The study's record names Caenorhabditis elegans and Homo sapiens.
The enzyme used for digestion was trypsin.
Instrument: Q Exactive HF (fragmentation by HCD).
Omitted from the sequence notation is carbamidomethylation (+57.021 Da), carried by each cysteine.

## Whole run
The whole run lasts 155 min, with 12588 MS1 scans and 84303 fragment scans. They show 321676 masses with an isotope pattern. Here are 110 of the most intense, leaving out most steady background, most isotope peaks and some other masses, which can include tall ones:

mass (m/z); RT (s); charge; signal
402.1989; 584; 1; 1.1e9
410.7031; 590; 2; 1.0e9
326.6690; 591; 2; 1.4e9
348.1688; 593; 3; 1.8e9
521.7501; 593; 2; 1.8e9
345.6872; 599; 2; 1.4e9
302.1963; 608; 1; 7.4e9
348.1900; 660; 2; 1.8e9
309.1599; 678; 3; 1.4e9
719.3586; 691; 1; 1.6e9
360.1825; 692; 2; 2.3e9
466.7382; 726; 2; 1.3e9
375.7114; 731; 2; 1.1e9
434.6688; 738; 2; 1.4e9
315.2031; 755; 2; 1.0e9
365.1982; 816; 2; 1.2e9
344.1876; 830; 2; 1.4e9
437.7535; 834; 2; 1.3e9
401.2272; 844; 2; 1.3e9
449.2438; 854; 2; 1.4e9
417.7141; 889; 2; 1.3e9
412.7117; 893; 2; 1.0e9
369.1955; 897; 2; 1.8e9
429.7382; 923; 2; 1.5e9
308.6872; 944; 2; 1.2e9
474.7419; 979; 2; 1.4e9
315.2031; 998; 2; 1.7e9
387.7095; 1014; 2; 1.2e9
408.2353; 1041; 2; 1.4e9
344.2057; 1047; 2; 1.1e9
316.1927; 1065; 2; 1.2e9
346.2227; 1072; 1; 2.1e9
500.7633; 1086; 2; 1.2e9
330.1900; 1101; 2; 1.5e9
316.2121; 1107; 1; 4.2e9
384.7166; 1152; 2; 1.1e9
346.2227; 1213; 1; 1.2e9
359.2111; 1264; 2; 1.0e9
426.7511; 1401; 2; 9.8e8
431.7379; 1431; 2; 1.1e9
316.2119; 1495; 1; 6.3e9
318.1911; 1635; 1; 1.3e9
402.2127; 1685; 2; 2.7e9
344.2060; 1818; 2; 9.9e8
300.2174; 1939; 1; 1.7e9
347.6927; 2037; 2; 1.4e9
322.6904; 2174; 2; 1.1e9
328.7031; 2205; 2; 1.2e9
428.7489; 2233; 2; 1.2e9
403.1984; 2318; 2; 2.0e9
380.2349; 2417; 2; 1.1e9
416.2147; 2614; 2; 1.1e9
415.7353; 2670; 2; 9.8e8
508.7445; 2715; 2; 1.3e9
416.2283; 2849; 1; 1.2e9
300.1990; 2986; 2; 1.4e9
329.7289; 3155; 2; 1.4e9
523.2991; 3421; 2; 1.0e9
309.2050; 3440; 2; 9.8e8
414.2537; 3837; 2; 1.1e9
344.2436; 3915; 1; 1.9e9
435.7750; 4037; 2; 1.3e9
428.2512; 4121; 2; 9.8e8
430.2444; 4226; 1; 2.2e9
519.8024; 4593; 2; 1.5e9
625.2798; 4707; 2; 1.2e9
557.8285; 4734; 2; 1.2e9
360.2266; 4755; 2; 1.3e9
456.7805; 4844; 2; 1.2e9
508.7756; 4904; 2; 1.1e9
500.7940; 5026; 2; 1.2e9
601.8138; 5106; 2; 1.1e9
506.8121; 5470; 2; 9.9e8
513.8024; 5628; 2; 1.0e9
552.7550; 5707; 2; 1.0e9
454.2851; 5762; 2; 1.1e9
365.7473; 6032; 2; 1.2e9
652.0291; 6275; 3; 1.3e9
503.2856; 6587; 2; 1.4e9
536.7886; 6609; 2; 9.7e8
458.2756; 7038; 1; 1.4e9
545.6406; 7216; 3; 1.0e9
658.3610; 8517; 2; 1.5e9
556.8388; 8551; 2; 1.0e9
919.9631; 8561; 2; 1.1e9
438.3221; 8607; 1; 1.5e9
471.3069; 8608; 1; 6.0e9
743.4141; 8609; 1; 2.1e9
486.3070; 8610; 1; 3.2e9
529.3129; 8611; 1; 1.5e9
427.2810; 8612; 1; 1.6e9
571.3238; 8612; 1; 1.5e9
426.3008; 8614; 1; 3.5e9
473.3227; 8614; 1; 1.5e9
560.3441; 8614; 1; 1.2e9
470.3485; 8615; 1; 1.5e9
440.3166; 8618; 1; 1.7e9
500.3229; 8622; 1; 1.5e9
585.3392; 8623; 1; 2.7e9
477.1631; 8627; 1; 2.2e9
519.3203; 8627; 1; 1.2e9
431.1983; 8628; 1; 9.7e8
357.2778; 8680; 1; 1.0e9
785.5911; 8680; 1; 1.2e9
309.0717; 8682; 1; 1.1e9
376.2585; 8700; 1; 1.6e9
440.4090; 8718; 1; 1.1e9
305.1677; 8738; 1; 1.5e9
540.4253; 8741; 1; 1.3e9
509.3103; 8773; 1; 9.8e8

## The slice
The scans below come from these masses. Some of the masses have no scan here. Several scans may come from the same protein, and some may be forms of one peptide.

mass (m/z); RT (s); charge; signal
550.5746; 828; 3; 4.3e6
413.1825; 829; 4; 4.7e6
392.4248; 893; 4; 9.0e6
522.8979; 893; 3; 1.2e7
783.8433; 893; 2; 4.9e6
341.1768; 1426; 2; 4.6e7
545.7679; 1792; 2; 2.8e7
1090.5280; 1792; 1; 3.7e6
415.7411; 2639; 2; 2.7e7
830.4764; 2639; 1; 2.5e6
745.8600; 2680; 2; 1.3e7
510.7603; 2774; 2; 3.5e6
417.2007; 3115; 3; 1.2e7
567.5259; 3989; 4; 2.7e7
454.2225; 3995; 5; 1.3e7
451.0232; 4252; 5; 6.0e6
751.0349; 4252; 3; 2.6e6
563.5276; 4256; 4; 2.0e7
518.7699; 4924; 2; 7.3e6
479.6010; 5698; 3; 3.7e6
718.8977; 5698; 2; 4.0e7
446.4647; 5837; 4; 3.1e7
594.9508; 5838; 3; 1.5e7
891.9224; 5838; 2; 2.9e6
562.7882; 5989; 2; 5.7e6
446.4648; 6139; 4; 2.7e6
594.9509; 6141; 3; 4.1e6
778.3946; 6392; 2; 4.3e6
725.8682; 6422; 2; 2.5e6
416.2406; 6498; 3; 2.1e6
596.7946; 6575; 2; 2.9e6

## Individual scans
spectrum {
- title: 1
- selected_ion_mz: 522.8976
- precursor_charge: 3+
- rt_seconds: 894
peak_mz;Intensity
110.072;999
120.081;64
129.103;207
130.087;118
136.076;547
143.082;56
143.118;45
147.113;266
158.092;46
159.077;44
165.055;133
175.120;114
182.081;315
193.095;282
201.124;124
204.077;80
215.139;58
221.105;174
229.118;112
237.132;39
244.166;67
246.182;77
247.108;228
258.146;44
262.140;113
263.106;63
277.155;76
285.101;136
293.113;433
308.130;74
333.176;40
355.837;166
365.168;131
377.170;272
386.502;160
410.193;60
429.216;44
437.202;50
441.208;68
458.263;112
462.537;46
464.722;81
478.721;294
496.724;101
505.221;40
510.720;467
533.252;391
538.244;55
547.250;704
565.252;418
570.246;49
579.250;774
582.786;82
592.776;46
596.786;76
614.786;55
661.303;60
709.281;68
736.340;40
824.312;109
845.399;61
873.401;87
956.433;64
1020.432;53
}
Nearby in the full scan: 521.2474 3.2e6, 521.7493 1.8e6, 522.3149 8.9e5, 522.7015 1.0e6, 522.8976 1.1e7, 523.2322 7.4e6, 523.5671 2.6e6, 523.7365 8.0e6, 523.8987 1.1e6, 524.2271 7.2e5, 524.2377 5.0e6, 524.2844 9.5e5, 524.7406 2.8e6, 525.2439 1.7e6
Peptide call: HM(+15.99)SHERPEHVEY (45%)
Annotation: H immonium 110.072 | Y immonium 136.076 | y1 182.081 | VE-CO internal 201.124 | b2-CH4SO 221.105 | VE internal 229.118 | b2 285.101 | y2-H2O 293.113 | y3 410.193 | b8++ 510.720 | y4 547.250 | b9-H2O++ 570.246 | b9++ 579.250 | b8-CH4SO 956.433 | b8 1020.432

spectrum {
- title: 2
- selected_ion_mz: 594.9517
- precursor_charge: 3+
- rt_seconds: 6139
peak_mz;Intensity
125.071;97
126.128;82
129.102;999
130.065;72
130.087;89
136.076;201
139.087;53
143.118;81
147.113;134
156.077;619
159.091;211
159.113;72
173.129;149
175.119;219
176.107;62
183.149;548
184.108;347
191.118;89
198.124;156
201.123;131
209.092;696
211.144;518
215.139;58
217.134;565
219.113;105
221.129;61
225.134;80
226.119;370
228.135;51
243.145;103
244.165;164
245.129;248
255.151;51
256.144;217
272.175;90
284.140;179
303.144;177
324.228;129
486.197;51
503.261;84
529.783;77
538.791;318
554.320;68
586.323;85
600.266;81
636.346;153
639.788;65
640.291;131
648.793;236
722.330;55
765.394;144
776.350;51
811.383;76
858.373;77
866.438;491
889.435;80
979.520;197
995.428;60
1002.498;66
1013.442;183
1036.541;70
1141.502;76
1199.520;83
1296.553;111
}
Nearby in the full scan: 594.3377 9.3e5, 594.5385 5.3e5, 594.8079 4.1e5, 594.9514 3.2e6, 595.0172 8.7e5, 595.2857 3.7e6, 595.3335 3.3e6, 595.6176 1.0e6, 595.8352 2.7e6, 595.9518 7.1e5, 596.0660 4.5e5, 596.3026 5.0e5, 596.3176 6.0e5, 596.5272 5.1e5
Peptide call: NKPFPWSDGNHSLFH (99%)
Annotation: y1 156.077 | W immonium 159.091 | b2-H2O 225.134 | b2-NH3 226.119 | b2 243.145 | y2 303.144 | PWSD internal 486.197 | y4 503.261 | y10++ 600.266 | y11-H2O++ 639.788 | y11++ 648.793 | y12++ 722.330 | y7 811.383 | y9-H2O 995.428 | y9 1013.442 | y10 1199.520

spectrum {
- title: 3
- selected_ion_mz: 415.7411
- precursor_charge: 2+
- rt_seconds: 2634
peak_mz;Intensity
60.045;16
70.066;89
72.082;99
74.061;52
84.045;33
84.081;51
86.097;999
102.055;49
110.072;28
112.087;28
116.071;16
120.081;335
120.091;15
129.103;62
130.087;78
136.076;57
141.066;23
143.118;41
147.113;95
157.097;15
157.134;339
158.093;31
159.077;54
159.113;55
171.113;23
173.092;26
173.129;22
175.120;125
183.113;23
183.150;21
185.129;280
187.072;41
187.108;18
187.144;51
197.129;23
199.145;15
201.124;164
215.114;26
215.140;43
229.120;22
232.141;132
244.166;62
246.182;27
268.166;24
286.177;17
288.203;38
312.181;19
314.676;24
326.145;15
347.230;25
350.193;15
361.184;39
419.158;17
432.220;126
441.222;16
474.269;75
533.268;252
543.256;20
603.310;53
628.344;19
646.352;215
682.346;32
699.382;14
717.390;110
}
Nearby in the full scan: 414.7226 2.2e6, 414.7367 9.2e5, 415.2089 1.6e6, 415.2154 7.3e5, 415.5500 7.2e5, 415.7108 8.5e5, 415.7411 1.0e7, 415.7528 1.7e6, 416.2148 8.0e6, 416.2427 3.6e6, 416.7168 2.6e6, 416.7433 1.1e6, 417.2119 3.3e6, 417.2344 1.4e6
Peptide call: LALTAEGR (99%)
Annotation: T immonium 74.061 | E-H2O immonium 84.045 | L/I immonium 86.097 | E immonium 102.055 | R-NH3 immonium 112.087 | a2 157.134 | y1-NH3 158.093 | EG-CO internal 159.077 | TA internal 173.092 | y1 175.120 | b2 185.129 | EG internal 187.072 | LT-CO internal 187.144 | LT-H2O internal 197.129 | y2-NH3 215.114 | LT internal 215.140 | y2 232.141 | ALT-H2O internal 268.166 | ALT internal 286.177 | y6-H2O++ 314.676 | y7-H2O++ 350.193 | y3 361.184 | y4 432.220 | y5 533.268 | y6-H2O 628.344 | y6 646.352 | y7-H2O 699.382 | y7 717.390

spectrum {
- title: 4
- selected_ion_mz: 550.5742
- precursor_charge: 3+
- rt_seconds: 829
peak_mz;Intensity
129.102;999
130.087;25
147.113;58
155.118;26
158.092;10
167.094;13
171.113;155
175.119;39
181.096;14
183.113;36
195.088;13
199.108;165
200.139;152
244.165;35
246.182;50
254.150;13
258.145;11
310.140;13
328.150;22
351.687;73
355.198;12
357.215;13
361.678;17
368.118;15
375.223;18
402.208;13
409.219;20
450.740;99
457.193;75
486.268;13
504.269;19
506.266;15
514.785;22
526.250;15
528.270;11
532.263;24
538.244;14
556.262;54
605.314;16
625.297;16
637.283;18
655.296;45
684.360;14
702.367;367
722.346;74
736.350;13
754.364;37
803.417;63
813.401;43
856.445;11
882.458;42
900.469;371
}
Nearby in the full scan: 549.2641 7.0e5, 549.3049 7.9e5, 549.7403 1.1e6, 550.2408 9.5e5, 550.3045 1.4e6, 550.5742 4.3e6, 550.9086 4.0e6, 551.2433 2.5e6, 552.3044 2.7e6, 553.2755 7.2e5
Peptide call: DDHTAGHGHPTDAYR (90%)
Annotation: y1-NH3 158.092 | y1 175.119 | y6++ 361.678 | b3 368.118 | y3 409.219 | y5 625.297 | y6 722.346

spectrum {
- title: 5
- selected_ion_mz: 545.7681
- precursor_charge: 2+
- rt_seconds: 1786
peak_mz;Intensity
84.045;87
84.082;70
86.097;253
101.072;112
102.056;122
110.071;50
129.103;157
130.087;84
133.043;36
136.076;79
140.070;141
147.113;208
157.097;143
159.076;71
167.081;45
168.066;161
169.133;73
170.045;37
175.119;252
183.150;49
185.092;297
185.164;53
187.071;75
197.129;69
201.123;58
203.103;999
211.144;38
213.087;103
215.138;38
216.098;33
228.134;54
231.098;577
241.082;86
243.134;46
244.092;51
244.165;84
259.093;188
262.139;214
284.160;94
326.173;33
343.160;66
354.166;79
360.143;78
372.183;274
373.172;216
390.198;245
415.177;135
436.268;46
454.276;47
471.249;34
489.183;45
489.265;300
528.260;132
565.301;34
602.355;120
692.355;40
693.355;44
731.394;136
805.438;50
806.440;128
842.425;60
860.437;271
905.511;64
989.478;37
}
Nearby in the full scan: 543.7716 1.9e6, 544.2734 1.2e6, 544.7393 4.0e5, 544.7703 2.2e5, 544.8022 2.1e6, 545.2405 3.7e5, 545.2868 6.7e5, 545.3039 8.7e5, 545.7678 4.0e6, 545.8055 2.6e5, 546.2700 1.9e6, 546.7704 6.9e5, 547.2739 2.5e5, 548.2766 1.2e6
Peptide call: TEEEIVQDK (99%)
Annotation: E-H2O immonium 84.045 | K-NH3 immonium 84.082 | L/I immonium 86.097 | Q immonium 101.072 | E immonium 102.056 | y1-H2O 129.103 | y1-NH3 130.087 | y1 147.113 | a2 203.103 | b2-H2O 213.087 | EI-CO internal 215.138 | QD-CO internal 216.098 | VQ internal 228.134 | b2 231.098 | EE-H2O internal 241.082 | EI internal 243.134 | QD internal 244.092 | EE internal 259.093 | y2 262.139 | VQD internal 343.160 | b3 360.143 | y3-NH3 373.172 | y3 390.198 | b4 489.183 | y4 489.265 | y5 602.355 | y6 731.394 | y7-H2O 842.425 | y7 860.437 | y8 989.478

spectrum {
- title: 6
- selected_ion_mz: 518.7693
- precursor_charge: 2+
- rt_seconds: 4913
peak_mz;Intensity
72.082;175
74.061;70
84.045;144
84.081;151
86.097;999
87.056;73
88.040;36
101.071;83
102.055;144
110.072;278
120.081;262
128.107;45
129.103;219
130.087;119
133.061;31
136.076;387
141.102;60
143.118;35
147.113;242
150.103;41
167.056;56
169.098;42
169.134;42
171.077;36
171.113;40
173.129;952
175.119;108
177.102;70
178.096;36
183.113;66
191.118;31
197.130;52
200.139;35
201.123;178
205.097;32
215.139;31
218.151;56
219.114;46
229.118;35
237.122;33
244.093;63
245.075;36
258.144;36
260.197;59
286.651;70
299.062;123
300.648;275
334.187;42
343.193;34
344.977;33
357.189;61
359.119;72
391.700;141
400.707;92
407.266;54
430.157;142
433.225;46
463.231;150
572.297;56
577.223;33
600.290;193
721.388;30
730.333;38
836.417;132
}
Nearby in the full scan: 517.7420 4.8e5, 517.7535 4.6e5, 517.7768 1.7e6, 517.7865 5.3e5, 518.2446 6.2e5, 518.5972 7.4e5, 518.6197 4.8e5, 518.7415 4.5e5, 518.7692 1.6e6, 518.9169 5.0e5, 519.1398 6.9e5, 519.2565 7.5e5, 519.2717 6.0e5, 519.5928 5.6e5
Peptide call: SIDENAFLK (75%)
Annotation: E-H2O immonium 84.045 | K-NH3 immonium 84.081 | L/I immonium 86.097 | N immonium 87.056 | D immonium 88.040 | E immonium 102.055 | F immonium 120.081 | y1-H2O 129.103 | y1-NH3 130.087 | y1 147.113 | a2 173.129 | b2-H2O 183.113 | AF-CO internal 191.118 | b2 201.123 | AF internal 219.114 | ID internal 229.118 | EN internal 244.093 | DE internal 245.075 | y2 260.197 | DEN internal 359.119 | y3 407.266 | DENA internal 430.157 | y6 721.388 | y7 836.417

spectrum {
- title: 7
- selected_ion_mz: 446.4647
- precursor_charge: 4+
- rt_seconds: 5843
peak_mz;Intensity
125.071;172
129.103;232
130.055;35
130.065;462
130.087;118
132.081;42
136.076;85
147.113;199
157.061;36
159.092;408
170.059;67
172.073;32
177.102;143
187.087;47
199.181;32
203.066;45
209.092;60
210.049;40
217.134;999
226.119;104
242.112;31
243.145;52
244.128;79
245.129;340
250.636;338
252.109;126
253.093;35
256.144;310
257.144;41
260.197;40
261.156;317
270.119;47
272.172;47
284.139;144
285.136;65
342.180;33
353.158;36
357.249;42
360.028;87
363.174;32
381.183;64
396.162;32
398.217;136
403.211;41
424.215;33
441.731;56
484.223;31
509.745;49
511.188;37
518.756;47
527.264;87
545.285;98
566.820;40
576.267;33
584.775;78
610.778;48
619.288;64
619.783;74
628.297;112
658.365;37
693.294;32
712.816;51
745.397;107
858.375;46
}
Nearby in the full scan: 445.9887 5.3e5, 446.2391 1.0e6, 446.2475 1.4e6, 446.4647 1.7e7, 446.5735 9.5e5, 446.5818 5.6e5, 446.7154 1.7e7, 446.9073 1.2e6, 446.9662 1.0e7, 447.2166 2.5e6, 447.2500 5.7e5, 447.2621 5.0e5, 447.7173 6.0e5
Peptide call: PFPWSDGNHSLFHNK (99%)
Annotation: y1-H2O 129.103 | y1-NH3 130.087 | y1 147.113 | W immonium 159.092 | GN internal 172.073 | SD internal 203.066 | a2 217.134 | y2-H2O 243.145 | y2-NH3 244.128 | b2 245.129 | NH internal 252.109 | PW-CO internal 256.144 | y2 261.156 | PW internal 284.139 | FH internal 285.136 | b3 342.180 | GNHS internal 396.162 | y3 398.217 | y7++ 441.731 | y9-NH3++ 518.756 | y9++ 527.264 | y4 545.285 | y10-NH3++ 576.267 | y10++ 584.775 | b11-H2O++ 610.778 | y11-H2O++ 619.288 | b11++ 619.783 | y11++ 628.297 | y5 658.365 | y12-NH3++ 712.816 | y6 745.397

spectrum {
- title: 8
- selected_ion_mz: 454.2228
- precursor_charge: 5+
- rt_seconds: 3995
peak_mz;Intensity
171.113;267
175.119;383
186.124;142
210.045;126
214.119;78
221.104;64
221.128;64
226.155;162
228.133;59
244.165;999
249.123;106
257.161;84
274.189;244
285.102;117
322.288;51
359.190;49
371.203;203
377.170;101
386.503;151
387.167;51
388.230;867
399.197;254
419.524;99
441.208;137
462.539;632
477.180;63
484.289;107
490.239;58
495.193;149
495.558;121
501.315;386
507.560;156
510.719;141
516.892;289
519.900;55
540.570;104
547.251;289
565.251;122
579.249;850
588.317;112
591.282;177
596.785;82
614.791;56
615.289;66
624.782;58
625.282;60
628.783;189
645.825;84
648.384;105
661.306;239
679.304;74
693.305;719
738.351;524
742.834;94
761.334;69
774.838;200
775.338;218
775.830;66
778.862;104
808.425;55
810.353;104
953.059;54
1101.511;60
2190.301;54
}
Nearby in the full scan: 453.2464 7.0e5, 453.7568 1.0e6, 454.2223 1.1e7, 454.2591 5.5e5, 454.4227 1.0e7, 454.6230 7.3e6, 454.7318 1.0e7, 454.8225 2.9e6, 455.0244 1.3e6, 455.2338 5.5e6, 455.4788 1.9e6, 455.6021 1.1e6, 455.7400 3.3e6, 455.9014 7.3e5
Peptide call: HM(+15.99)SHERPEHVEYAFLNVR (99%)
Annotation: y1 175.119 | NV-CO internal 186.124 | NV internal 214.119 | b2-CH4SO 221.104 | LN internal 228.133 | y2-NH3 257.161 | y2 274.189 | b2 285.102 | y3-NH3 371.203 | b9+++ 386.503 | y3 388.230 | b10+++ 419.524 | b11+++ 462.539 | y4-NH3 484.289 | y4 501.315 | b8++ 510.719 | b12+++ 516.892 | b13+++ 540.570 | b9++ 579.249 | b10++ 628.783 | y5 648.384 | b11++ 693.305 | b12++ 774.838 | b12++ isotope 775.338 | b13++ 810.353

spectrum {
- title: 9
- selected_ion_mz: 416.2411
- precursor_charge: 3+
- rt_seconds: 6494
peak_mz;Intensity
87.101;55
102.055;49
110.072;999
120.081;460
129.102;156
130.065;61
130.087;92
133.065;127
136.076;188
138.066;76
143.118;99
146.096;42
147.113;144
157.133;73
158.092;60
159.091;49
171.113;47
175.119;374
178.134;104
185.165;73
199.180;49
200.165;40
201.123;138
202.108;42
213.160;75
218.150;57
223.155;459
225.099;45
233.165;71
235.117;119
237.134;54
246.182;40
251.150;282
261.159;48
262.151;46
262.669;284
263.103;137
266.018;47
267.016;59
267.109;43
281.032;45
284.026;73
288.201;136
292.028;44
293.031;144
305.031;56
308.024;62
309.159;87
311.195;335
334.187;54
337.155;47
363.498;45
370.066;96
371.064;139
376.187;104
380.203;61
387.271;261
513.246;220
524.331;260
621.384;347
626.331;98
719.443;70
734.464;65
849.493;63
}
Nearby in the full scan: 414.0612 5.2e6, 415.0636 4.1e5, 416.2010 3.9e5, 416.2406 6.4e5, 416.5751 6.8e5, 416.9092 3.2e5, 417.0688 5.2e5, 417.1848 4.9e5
Peptide call: HIFDLPHVLR (99%)
Annotation: H immonium 110.072 | F immonium 120.081 | y1-NH3 158.092 | y1 175.119 | VL-CO internal 185.165 | VL internal 213.160 | a2 223.155 | IF-CO internal 233.165 | PH internal 235.117 | HV internal 237.134 | b2 251.150 | IF internal 261.159 | y4++ 262.669 | FD internal 263.103 | y2 288.201 | y5++ 311.195 | PHV internal 334.187 | IFD internal 376.187 | y3 387.271 | b4 513.246 | y4 524.331 | y5 621.384 | b5 626.331 | y6 734.464 | y7 849.493

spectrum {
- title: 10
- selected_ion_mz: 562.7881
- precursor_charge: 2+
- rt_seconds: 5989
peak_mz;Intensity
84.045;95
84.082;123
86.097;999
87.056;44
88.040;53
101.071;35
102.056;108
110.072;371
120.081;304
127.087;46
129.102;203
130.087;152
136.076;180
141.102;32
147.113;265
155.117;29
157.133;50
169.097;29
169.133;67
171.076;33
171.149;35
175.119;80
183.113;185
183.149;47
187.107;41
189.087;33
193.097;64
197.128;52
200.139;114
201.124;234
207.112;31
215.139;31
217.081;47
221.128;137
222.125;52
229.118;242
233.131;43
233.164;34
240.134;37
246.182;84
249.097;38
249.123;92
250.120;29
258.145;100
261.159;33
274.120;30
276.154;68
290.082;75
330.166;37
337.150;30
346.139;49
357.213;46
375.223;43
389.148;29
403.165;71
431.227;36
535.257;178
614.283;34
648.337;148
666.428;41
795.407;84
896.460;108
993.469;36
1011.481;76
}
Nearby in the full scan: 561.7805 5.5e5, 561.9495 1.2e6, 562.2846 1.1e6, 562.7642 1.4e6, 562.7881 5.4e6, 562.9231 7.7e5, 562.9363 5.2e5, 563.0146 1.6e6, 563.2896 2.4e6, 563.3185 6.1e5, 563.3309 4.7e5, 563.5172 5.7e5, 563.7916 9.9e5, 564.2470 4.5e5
Peptide call: LDTFLCEVK (99%)
Annotation: E-H2O immonium 84.045 | K-NH3 immonium 84.082 | L/I immonium 86.097 | D immonium 88.040 | E immonium 102.056 | F immonium 120.081 | y1-H2O 129.102 | y1-NH3 130.087 | y1 147.113 | DT-CO internal 189.087 | a2 201.124 | DT internal 217.081 | TF-CO internal 221.128 | b2 229.118 | FL-CO internal 233.164 | y2 246.182 | TF internal 249.123 | FL internal 261.159 | LC internal 274.120 | CE internal 290.082 | b3 330.166 | y3-H2O 357.213 | y3 375.223 | CEV internal 389.148 | LCE internal 403.165 | y4 535.257 | y5 648.337 | y6 795.407 | y7 896.460 | y8-H2O 993.469 | y8 1011.481

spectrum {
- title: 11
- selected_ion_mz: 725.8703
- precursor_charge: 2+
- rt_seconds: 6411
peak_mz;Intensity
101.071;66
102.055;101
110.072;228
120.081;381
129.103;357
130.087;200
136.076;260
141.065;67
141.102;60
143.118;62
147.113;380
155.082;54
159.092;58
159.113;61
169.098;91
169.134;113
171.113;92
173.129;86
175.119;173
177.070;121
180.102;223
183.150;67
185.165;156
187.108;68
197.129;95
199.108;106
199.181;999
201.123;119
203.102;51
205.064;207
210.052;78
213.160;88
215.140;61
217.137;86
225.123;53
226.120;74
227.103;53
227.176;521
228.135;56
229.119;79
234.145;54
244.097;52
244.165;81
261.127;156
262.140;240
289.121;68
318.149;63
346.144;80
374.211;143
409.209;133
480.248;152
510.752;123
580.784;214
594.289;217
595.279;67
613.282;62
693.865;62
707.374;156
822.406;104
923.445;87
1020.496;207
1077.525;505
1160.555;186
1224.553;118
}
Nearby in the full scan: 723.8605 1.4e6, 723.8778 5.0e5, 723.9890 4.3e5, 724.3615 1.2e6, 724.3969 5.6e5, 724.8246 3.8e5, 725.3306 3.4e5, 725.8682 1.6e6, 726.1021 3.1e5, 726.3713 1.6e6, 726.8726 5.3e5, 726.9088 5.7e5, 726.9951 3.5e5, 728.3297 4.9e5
Peptide call: IIM(+15.99)GPTDLNAFDK (99%)
Annotation: F immonium 120.081 | y1-H2O 129.103 | y1-NH3 130.087 | y1 147.113 | GP internal 155.082 | PT-CO internal 171.113 | M(+15.99)G-CO internal 177.070 | PT internal 199.108 | a2 199.181 | DL-CO internal 201.123 | M(+15.99)G internal 205.064 | b2 227.176 | LN internal 228.135 | DL internal 229.119 | IM(+15.99) internal 261.127 | y2 262.140 | IM(+15.99)G internal 318.149 | b3 374.211 | y3 409.209 | y4 480.248 | y9++ 510.752 | y5 594.289 | prec-CH4SO++ 693.865 | y6 707.374 | y7 822.406 | y8 923.445 | y9 1020.496 | y10 1077.525 | y11-CH4SO 1160.555 | y11 1224.553

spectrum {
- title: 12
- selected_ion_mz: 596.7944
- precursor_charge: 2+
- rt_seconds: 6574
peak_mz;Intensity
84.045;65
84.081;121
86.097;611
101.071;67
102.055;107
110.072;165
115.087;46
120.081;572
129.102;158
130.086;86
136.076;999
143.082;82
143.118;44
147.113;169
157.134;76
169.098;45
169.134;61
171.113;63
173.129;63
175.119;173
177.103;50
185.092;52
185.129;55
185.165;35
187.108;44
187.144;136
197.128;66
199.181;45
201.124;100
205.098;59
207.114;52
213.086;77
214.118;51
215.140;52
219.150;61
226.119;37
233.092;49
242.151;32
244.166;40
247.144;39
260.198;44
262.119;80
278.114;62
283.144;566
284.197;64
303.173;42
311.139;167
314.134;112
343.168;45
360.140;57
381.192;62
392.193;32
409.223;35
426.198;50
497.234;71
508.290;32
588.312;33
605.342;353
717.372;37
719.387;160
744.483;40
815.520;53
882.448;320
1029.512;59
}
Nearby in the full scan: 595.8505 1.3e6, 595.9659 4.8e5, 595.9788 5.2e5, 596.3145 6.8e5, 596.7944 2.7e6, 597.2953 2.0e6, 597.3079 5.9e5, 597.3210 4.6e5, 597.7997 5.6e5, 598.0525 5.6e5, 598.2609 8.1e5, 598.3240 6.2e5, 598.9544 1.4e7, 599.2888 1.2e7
Peptide call: YFYNPVFSR (99%)
Annotation: F immonium 120.081 | Y immonium 136.076 | PV-CO internal 169.134 | y1 175.119 | PV internal 197.128 | VF-CO internal 219.150 | VF internal 247.144 | YN internal 278.114 | a2 283.144 | y5++ 303.173 | b2 311.139 | y3-NH3 392.193 | y3 409.223 | y4 508.290 | y5-NH3 588.312 | y5 605.342 | y6 719.387 | y7 882.448 | y8 1029.512

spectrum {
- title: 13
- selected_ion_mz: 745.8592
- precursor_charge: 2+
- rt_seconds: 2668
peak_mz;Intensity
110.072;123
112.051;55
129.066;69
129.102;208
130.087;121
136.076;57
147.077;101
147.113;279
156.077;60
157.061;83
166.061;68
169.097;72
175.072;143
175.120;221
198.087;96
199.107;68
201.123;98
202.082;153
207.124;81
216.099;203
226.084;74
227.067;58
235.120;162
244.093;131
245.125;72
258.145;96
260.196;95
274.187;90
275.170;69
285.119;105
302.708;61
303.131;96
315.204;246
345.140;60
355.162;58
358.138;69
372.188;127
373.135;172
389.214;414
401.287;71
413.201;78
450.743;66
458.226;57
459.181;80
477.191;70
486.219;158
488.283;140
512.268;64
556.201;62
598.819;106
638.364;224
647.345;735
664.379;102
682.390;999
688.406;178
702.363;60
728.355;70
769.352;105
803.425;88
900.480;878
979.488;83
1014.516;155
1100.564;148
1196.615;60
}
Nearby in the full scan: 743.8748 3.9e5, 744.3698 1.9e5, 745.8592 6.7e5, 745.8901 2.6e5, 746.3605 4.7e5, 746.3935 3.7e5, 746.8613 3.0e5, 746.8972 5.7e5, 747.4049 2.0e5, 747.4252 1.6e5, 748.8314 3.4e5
Peptide call: SSSNTNPDSLVNQK (99%)
Annotation: y1-H2O 129.102 | y1-NH3 130.087 | a2 147.077 | y1 147.113 | b2-H2O 157.061 | b2 175.072 | b3-H2O 244.093 | y2-NH3 258.145 | y2 275.170 | SNT-H2O internal 285.119 | SNT internal 303.131 | b4-H2O 358.138 | y3-NH3 372.188 | y3 389.214 | PDSL internal 413.201 | y8++ 450.743 | b5-H2O 459.181 | b5 477.191 | y4 488.283 | PDSLV internal 512.268 | y6 688.406 | y7 803.425 | y8 900.480 | y9 1014.516

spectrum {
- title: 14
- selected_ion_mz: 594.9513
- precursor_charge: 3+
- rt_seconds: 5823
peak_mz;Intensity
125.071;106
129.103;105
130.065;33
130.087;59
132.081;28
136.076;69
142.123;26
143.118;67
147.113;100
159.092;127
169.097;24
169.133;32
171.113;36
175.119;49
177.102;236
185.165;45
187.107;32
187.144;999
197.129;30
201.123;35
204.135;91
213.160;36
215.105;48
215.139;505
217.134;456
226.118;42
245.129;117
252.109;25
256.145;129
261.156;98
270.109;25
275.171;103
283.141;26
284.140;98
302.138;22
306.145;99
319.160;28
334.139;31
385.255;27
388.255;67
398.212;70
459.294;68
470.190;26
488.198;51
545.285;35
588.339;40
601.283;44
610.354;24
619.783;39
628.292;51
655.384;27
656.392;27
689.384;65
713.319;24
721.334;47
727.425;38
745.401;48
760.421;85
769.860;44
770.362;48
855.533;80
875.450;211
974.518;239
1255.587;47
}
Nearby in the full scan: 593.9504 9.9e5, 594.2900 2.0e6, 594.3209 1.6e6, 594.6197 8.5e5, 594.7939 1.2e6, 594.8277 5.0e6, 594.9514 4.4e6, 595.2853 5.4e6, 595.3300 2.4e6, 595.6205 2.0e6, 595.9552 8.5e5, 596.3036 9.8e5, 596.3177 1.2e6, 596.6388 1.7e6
The same neutral mass as scan 7, in a different charge state and at about the same time. Shared peaks include that scan's b2, b11++, y1, y2, y3, y4, y6 and y11++.
Peptide call: PFPWSDGNHSLFHNK (99%)
Annotation: y1-H2O 129.103 | y1-NH3 130.087 | y1 147.113 | W immonium 159.092 | a2 217.134 | b2 245.129 | y2 261.156 | y3 398.212 | y4 545.285 | b11++ 619.783 | y11++ 628.292 | y12++ 721.334 | y6 745.401 | y13++ 769.860 | y13++ isotope 770.362 | y11 1255.587

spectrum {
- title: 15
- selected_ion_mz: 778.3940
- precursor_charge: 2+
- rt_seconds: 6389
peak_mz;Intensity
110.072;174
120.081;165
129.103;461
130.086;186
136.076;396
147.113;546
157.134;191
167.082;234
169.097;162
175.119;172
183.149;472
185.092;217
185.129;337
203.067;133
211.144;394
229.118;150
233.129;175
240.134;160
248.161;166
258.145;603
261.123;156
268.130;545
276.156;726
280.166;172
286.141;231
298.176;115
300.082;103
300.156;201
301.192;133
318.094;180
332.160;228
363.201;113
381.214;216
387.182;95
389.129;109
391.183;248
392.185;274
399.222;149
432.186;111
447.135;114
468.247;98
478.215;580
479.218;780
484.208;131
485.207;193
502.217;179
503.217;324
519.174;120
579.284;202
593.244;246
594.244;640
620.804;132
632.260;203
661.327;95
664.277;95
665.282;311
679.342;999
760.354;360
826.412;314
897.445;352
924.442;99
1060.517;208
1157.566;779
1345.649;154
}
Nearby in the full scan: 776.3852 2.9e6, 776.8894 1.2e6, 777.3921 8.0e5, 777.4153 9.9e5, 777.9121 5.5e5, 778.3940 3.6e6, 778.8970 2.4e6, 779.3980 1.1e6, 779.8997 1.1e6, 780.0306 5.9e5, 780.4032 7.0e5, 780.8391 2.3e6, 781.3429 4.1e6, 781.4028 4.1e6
Peptide call: LPSTPYAFPNGYTK (99%)
Annotation: F immonium 120.081 | y1-H2O 129.103 | y1-NH3 130.086 | Y immonium 136.076 | y1 147.113 | a2 183.149 | b2 211.144 | y2 248.161 | PST-H2O internal 268.130 | b3-H2O 280.166 | PST internal 286.141 | b3 298.176 | PYA internal 332.160 | b4-H2O 381.214 | b4 399.222 | PNGY internal 432.186 | y4 468.247 | y10++ 579.284 | y11-H2O++ 620.804 | y6-H2O 661.327 | y6 679.342 | y7 826.412 | y8 897.445 | y9 1060.517 | y10 1157.566 | y12 1345.649

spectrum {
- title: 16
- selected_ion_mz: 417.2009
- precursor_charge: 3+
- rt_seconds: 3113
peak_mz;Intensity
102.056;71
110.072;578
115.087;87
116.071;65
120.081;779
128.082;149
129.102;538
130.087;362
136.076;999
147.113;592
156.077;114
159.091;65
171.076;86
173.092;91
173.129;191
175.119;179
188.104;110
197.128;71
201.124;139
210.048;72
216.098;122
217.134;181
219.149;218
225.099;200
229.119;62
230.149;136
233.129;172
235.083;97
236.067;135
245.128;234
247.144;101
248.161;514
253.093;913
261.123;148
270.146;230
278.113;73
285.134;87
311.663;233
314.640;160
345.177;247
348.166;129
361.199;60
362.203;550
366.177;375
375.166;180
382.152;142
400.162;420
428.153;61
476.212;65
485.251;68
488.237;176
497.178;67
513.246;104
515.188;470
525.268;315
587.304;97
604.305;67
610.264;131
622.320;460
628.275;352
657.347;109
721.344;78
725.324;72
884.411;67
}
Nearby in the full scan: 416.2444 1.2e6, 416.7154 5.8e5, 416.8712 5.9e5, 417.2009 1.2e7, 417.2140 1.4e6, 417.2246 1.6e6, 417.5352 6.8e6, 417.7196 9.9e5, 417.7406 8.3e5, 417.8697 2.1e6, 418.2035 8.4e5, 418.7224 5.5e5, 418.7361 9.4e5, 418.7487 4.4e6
Peptide call: LDHFDPYNTK (99%)
Annotation: H immonium 110.072 | y2-NH3++ 116.071 | F immonium 120.081 | y1-H2O 129.102 | y1-NH3 130.087 | Y immonium 136.076 | y1 147.113 | y3-NH3++ 173.092 | NT-CO internal 188.104 | a2 201.124 | NT internal 216.098 | DH-CO internal 225.099 | b2 229.119 | y2-H2O 230.149 | PY-CO internal 233.129 | y2 248.161 | DH internal 253.093 | PY internal 261.123 | YN internal 278.113 | HF internal 285.134 | y5++ 311.663 | b5++ 314.640 | y3-NH3 345.177 | b3-H2O 348.166 | y3 362.203 | b3 366.177 | PYN internal 375.166 | DHF internal 400.162 | PYNT internal 476.212 | a4 485.251 | b4 513.246 | DHFD internal 515.188 | y4 525.268 | y5-H2O 604.305 | b5-H2O 610.264 | y5 622.320 | b5 628.275 | b6 725.324 | y7 884.411

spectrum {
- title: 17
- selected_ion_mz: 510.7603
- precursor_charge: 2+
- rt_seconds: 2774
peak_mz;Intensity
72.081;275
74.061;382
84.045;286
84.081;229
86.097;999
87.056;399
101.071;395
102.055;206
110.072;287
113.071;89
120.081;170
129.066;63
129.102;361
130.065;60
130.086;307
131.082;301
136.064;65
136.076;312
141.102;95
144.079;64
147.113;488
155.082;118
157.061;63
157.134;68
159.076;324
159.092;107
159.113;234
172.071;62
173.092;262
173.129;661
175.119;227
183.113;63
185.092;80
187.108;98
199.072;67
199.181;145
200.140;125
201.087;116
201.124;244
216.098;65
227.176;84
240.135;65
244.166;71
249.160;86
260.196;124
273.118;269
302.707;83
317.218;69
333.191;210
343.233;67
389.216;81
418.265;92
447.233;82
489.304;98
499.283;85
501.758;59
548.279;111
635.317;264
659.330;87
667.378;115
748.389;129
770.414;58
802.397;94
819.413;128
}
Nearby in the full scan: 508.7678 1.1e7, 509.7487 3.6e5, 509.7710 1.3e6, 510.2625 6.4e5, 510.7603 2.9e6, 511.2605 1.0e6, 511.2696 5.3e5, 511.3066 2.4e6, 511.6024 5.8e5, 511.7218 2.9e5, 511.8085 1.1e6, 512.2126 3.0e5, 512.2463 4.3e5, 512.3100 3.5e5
Peptide call: TGNLSTNWK (99%)
Annotation: a1 74.061 | K-NH3 immonium 84.081 | L/I immonium 86.097 | N immonium 87.056 | y1-H2O 129.102 | y1-NH3 130.086 | a2 131.082 | y1 147.113 | b2 159.076 | W immonium 159.092 | b3 273.118 | y2 333.191 | y3 447.233 | prec-H2O++ 501.758 | y4 548.279 | y5 635.317 | y6 748.389

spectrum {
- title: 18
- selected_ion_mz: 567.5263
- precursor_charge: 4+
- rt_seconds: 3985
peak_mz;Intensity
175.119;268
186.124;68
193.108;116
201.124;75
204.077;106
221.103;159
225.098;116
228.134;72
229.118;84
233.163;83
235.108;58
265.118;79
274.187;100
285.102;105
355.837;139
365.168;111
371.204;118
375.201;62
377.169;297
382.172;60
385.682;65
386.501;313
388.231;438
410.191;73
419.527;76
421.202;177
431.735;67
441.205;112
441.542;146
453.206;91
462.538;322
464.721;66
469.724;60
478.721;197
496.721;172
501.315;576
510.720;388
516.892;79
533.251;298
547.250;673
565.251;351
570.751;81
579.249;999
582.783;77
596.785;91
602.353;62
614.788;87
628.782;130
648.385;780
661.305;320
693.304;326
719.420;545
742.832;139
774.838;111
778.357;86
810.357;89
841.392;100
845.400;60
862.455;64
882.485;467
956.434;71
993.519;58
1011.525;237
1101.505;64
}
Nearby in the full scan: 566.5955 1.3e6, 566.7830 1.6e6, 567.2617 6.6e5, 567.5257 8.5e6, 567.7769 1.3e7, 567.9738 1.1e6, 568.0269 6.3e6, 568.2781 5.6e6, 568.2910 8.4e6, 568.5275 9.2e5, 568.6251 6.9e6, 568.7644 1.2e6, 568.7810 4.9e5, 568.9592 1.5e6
The same neutral mass as scan 8, at another charge and at about the same time. Shared peaks include that scan's b12++, b12+++, b13++, y1, y2, y3, y4 and y5.
Peptide call: HM(+15.99)SHERPEHVEYAFLNVR (99%)
Annotation: y1 175.119 | VE-CO internal 201.124 | b2-CH4SO 221.103 | SH internal 225.098 | LN internal 228.134 | VE internal 229.118 | YA internal 235.108 | y2 274.187 | b2 285.102 | y3-NH3 371.204 | FLN internal 375.201 | b9+++ 386.501 | y3 388.231 | b10+++ 419.527 | b11+++ 462.538 | y4 501.315 | b8++ 510.720 | b12+++ 516.892 | b9++ 579.249 | b10++ 628.782 | y5 648.385 | b11++ 693.304 | y6 719.420 | b12++ 774.838 | b13++ 810.357 | y7 882.485 | b8-CH4SO 956.434 | y8-H2O 993.519 | y8 1011.525

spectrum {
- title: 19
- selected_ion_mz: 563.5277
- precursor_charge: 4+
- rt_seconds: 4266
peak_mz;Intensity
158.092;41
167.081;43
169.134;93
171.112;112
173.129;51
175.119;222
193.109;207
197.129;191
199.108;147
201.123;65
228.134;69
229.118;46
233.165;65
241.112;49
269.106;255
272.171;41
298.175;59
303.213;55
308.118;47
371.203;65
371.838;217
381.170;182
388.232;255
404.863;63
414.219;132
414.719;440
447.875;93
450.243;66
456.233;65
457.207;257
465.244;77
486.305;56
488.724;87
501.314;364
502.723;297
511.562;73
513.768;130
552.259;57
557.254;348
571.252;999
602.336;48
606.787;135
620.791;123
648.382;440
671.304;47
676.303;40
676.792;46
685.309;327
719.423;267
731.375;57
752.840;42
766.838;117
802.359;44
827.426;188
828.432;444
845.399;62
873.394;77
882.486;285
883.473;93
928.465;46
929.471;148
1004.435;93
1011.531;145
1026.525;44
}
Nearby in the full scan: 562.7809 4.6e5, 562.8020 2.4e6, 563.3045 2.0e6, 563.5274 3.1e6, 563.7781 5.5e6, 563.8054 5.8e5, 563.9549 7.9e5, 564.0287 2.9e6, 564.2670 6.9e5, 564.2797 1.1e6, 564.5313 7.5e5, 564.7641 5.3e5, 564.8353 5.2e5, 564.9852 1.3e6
Relative to scan 18, the neutral mass is about 15.99 Da lighter. Shared peaks include that scan's y1, y3, y4, y5, y6, y7 and y8. Shifted by that mass, divided by the ion's charge: that scan's b2 to 269.106, b8++ to 502.723, b9++ to 571.252, b9+++ to 381.170, b10++ to 620.791.
Peptide call: HMSHERPEHVEYAFLNVR (99%)
Annotation: y1-NH3 158.092 | y1 175.119 | VE-CO internal 201.123 | LN internal 228.134 | VE internal 229.118 | a2 241.112 | b2 269.106 | y3-NH3 371.203 | b9+++ 381.170 | y3 388.232 | b11+++ 457.207 | y4 501.314 | b8++ 502.723 | b12+++ 511.562 | b9++ 571.252 | b10++ 620.791 | y5 648.382 | b11-H2O++ 676.303 | b11-NH3++ 676.792 | b11++ 685.309 | y6 719.423 | b12++ 766.838 | b13++ 802.359 | y7 882.486 | b8 1004.435 | y8 1011.531

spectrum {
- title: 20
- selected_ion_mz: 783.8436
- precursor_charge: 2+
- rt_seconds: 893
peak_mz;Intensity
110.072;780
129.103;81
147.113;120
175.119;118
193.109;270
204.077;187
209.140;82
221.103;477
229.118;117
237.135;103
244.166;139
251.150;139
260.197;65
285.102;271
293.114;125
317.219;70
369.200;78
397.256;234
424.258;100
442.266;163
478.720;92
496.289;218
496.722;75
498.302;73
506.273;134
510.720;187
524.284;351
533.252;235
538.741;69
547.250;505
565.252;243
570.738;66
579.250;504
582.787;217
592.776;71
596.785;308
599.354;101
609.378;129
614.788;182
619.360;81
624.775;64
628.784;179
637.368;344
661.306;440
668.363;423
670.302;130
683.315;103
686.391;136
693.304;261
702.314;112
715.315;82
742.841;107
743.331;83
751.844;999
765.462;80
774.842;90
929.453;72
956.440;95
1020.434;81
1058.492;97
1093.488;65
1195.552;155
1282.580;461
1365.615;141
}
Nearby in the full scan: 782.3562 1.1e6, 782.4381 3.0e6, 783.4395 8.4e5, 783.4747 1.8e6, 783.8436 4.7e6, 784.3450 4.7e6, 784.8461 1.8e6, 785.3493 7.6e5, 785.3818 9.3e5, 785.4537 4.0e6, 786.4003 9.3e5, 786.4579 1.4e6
Relative to scan 18, the neutral mass is about 700.40 Da lighter. Recurring here: that scan's b2, b8++, b9++, b10++ and b11++.
Peptide call: HM(+15.99)SHERPEHVEY (99%)
Annotation: H immonium 110.072 | b2-CH4SO 221.103 | b2 285.102 | y2-H2O 293.114 | b8++ 510.720 | y4 547.250 | b9-NH3++ 570.738 | b9++ 579.250 | b10++ 628.784 | y11-CH4SO++ 683.315 | b11++ 693.304 | y11++ 715.315 | prec-CH4SO++ 751.844 | prec-H2O++ 774.842 | y7 929.453 | b8-CH4SO 956.440 | b8 1020.434 | y8 1058.492 | b9-CH4SO 1093.488 | y9 1195.552 | y10 1282.580 | y11-CH4SO 1365.615

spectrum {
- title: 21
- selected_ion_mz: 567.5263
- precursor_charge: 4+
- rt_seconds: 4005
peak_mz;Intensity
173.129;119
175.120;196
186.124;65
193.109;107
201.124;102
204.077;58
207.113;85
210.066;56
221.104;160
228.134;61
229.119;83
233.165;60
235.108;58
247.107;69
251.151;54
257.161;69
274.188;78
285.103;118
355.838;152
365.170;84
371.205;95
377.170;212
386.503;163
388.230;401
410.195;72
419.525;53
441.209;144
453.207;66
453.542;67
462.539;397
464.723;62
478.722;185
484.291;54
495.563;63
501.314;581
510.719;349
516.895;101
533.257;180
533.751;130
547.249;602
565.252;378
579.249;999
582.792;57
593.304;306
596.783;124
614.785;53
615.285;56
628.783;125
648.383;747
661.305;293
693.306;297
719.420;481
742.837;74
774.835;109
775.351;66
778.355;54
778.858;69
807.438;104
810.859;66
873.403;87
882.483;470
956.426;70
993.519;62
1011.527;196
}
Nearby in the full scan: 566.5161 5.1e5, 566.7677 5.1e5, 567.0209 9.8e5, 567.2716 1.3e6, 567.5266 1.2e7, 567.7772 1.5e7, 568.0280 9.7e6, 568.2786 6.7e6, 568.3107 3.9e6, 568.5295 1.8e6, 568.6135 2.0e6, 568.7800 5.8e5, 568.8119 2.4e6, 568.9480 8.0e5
Same precursor as scan 18 and at about the same time. The peaks in common include that scan's y1, y2, y3, y4, y5, y6, y7 and y8.
Peptide call: HM(+15.99)SHERPEHVEYAFLNVR (99%)
Annotation: y1 175.120 | VE-CO internal 201.124 | YA-CO internal 207.113 | b2-CH4SO 221.104 | LN internal 228.134 | VE internal 229.119 | YA internal 235.108 | y2-NH3 257.161 | y2 274.188 | b2 285.103 | y3-NH3 371.205 | b9+++ 386.503 | y3 388.230 | b10+++ 419.525 | b11+++ 462.539 | y4-NH3 484.291 | y4 501.314 | b8++ 510.719 | b12+++ 516.895 | y17++++ 533.257 | b9++ 579.249 | b10++ 628.783 | y5 648.383 | b11++ 693.306 | y6 719.420 | b12++ 774.835 | y7 882.483 | y8-H2O 993.519 | y8 1011.527

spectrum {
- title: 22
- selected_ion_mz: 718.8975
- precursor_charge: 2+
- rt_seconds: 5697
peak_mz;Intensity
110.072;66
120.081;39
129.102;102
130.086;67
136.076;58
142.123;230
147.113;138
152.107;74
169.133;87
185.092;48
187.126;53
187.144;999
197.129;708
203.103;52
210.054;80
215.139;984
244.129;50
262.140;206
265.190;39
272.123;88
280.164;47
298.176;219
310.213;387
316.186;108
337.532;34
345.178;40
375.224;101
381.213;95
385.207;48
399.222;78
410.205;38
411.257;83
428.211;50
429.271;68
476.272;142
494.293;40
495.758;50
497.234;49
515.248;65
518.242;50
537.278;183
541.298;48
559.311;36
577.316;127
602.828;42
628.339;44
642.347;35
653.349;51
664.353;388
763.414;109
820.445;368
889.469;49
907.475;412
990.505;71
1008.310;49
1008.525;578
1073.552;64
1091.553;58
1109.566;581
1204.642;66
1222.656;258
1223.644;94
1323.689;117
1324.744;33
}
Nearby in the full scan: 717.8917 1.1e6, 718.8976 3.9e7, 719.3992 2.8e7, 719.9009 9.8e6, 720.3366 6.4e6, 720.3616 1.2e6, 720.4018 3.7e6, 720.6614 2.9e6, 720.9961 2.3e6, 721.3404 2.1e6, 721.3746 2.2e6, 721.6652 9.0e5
Peptide call: ITLTTSGVSTTLDK (99%)
Annotation: y1-H2O 129.102 | y1-NH3 130.086 | y1 147.113 | TT-H2O internal 185.092 | a2 187.144 | b2-H2O 197.129 | TT internal 203.103 | b2 215.139 | y2-H2O 244.129 | y2 262.140 | TLT-H2O internal 298.176 | b3-H2O 310.213 | TLT internal 316.186 | TSGV internal 345.178 | y3 375.224 | b4-H2O 411.257 | b4 429.271 | y4 476.272 | y10-H2O++ 495.758 | y5-H2O 559.311 | y5 577.316 | y12-H2O++ 602.828 | y13-H2O++ 653.349 | y6 664.353 | y7 763.414 | y8 820.445 | y9-H2O 889.469 | y9 907.475 | y10-H2O 990.505 | y10 1008.525 | y11-H2O 1091.553 | y11 1109.566 | y12-H2O 1204.642 | y12 1222.656 | y13 1323.689

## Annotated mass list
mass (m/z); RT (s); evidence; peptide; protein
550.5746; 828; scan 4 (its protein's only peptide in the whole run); DDHTAGHGHPTDAYR; C37H5.13 (rests on one peptide)
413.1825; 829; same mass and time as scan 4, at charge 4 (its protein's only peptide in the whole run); DDHTAGHGHPTDAYR; C37H5.13 (rests on one peptide)
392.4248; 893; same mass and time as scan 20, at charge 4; HM(+15.99)SHERPEHVEY; cox-6A
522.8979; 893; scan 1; HM(+15.99)SHERPEHVEY (only a guess); cox-6A, if the peptide is right
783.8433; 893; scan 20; HM(+15.99)SHERPEHVEY; cox-6A
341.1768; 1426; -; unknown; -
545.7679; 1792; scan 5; TEEEIVQDK; lin-33
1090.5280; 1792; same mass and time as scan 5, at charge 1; TEEEIVQDK; lin-33
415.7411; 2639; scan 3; LALTAEGR; F56F10.1
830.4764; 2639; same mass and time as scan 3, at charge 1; LALTAEGR; F56F10.1
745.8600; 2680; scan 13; SSSNTNPDSLVNQK; lin-33
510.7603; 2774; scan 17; TGNLSTNWK; lin-33
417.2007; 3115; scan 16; LDHFDPYNTK; F56F10.1
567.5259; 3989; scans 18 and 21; HM(+15.99)SHERPEHVEYAFLNVR; cox-6A
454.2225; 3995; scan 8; HM(+15.99)SHERPEHVEYAFLNVR; cox-6A
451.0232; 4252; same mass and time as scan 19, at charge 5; HMSHERPEHVEYAFLNVR; cox-6A
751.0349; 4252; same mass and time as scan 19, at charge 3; HMSHERPEHVEYAFLNVR; cox-6A
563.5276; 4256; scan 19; HMSHERPEHVEYAFLNVR; cox-6A
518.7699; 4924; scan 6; SIDENAFLK (uncertain); hpo-6, if the peptide is right
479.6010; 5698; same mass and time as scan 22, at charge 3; ITLTTSGVSTTLDK; hpo-6
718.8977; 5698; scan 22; ITLTTSGVSTTLDK; hpo-6
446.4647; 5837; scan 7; PFPWSDGNHSLFHNK; cox-6A
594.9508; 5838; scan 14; PFPWSDGNHSLFHNK; cox-6A
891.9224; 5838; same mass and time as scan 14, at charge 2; PFPWSDGNHSLFHNK; cox-6A
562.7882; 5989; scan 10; LDTFLCEVK; lin-33
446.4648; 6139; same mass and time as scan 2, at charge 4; NKPFPWSDGNHSLFH; cox-6A
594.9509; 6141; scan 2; NKPFPWSDGNHSLFH; cox-6A
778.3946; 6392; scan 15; LPSTPYAFPNGYTK; swsn-6
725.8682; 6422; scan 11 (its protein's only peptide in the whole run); IIM(+15.99)GPTDLNAFDK; mboa-7 (rests on one peptide)
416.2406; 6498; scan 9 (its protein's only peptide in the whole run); HIFDLPHVLR; vps-51 (rests on one peptide)
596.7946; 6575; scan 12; YFYNPVFSR; F56F10.1

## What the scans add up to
- Scans 2, 7, 8, 14, 18, 19, 20 and 21: 4 peptides of Cytochrome c oxidase subunit 6A, mitochondrial (cox-6A, Q20779). These scans cover residues 77-111 of its 128 residues. Scan 1 may belong here too.
- Scans 3, 12 and 16: 3 peptides of Putative serine protease F56F10.1 (F56F10.1, P90893). These scans cover residues 63-72, 78-86 and 247-254 of its 540 residues.
- Scans 5, 10, 13 and 17: 4 peptides of Ras-associating domain-containing protein (lin-33, Q9TYQ5). These scans cover residues 8-16, 38-51, 181-189 and 221-229 of its 243 residues.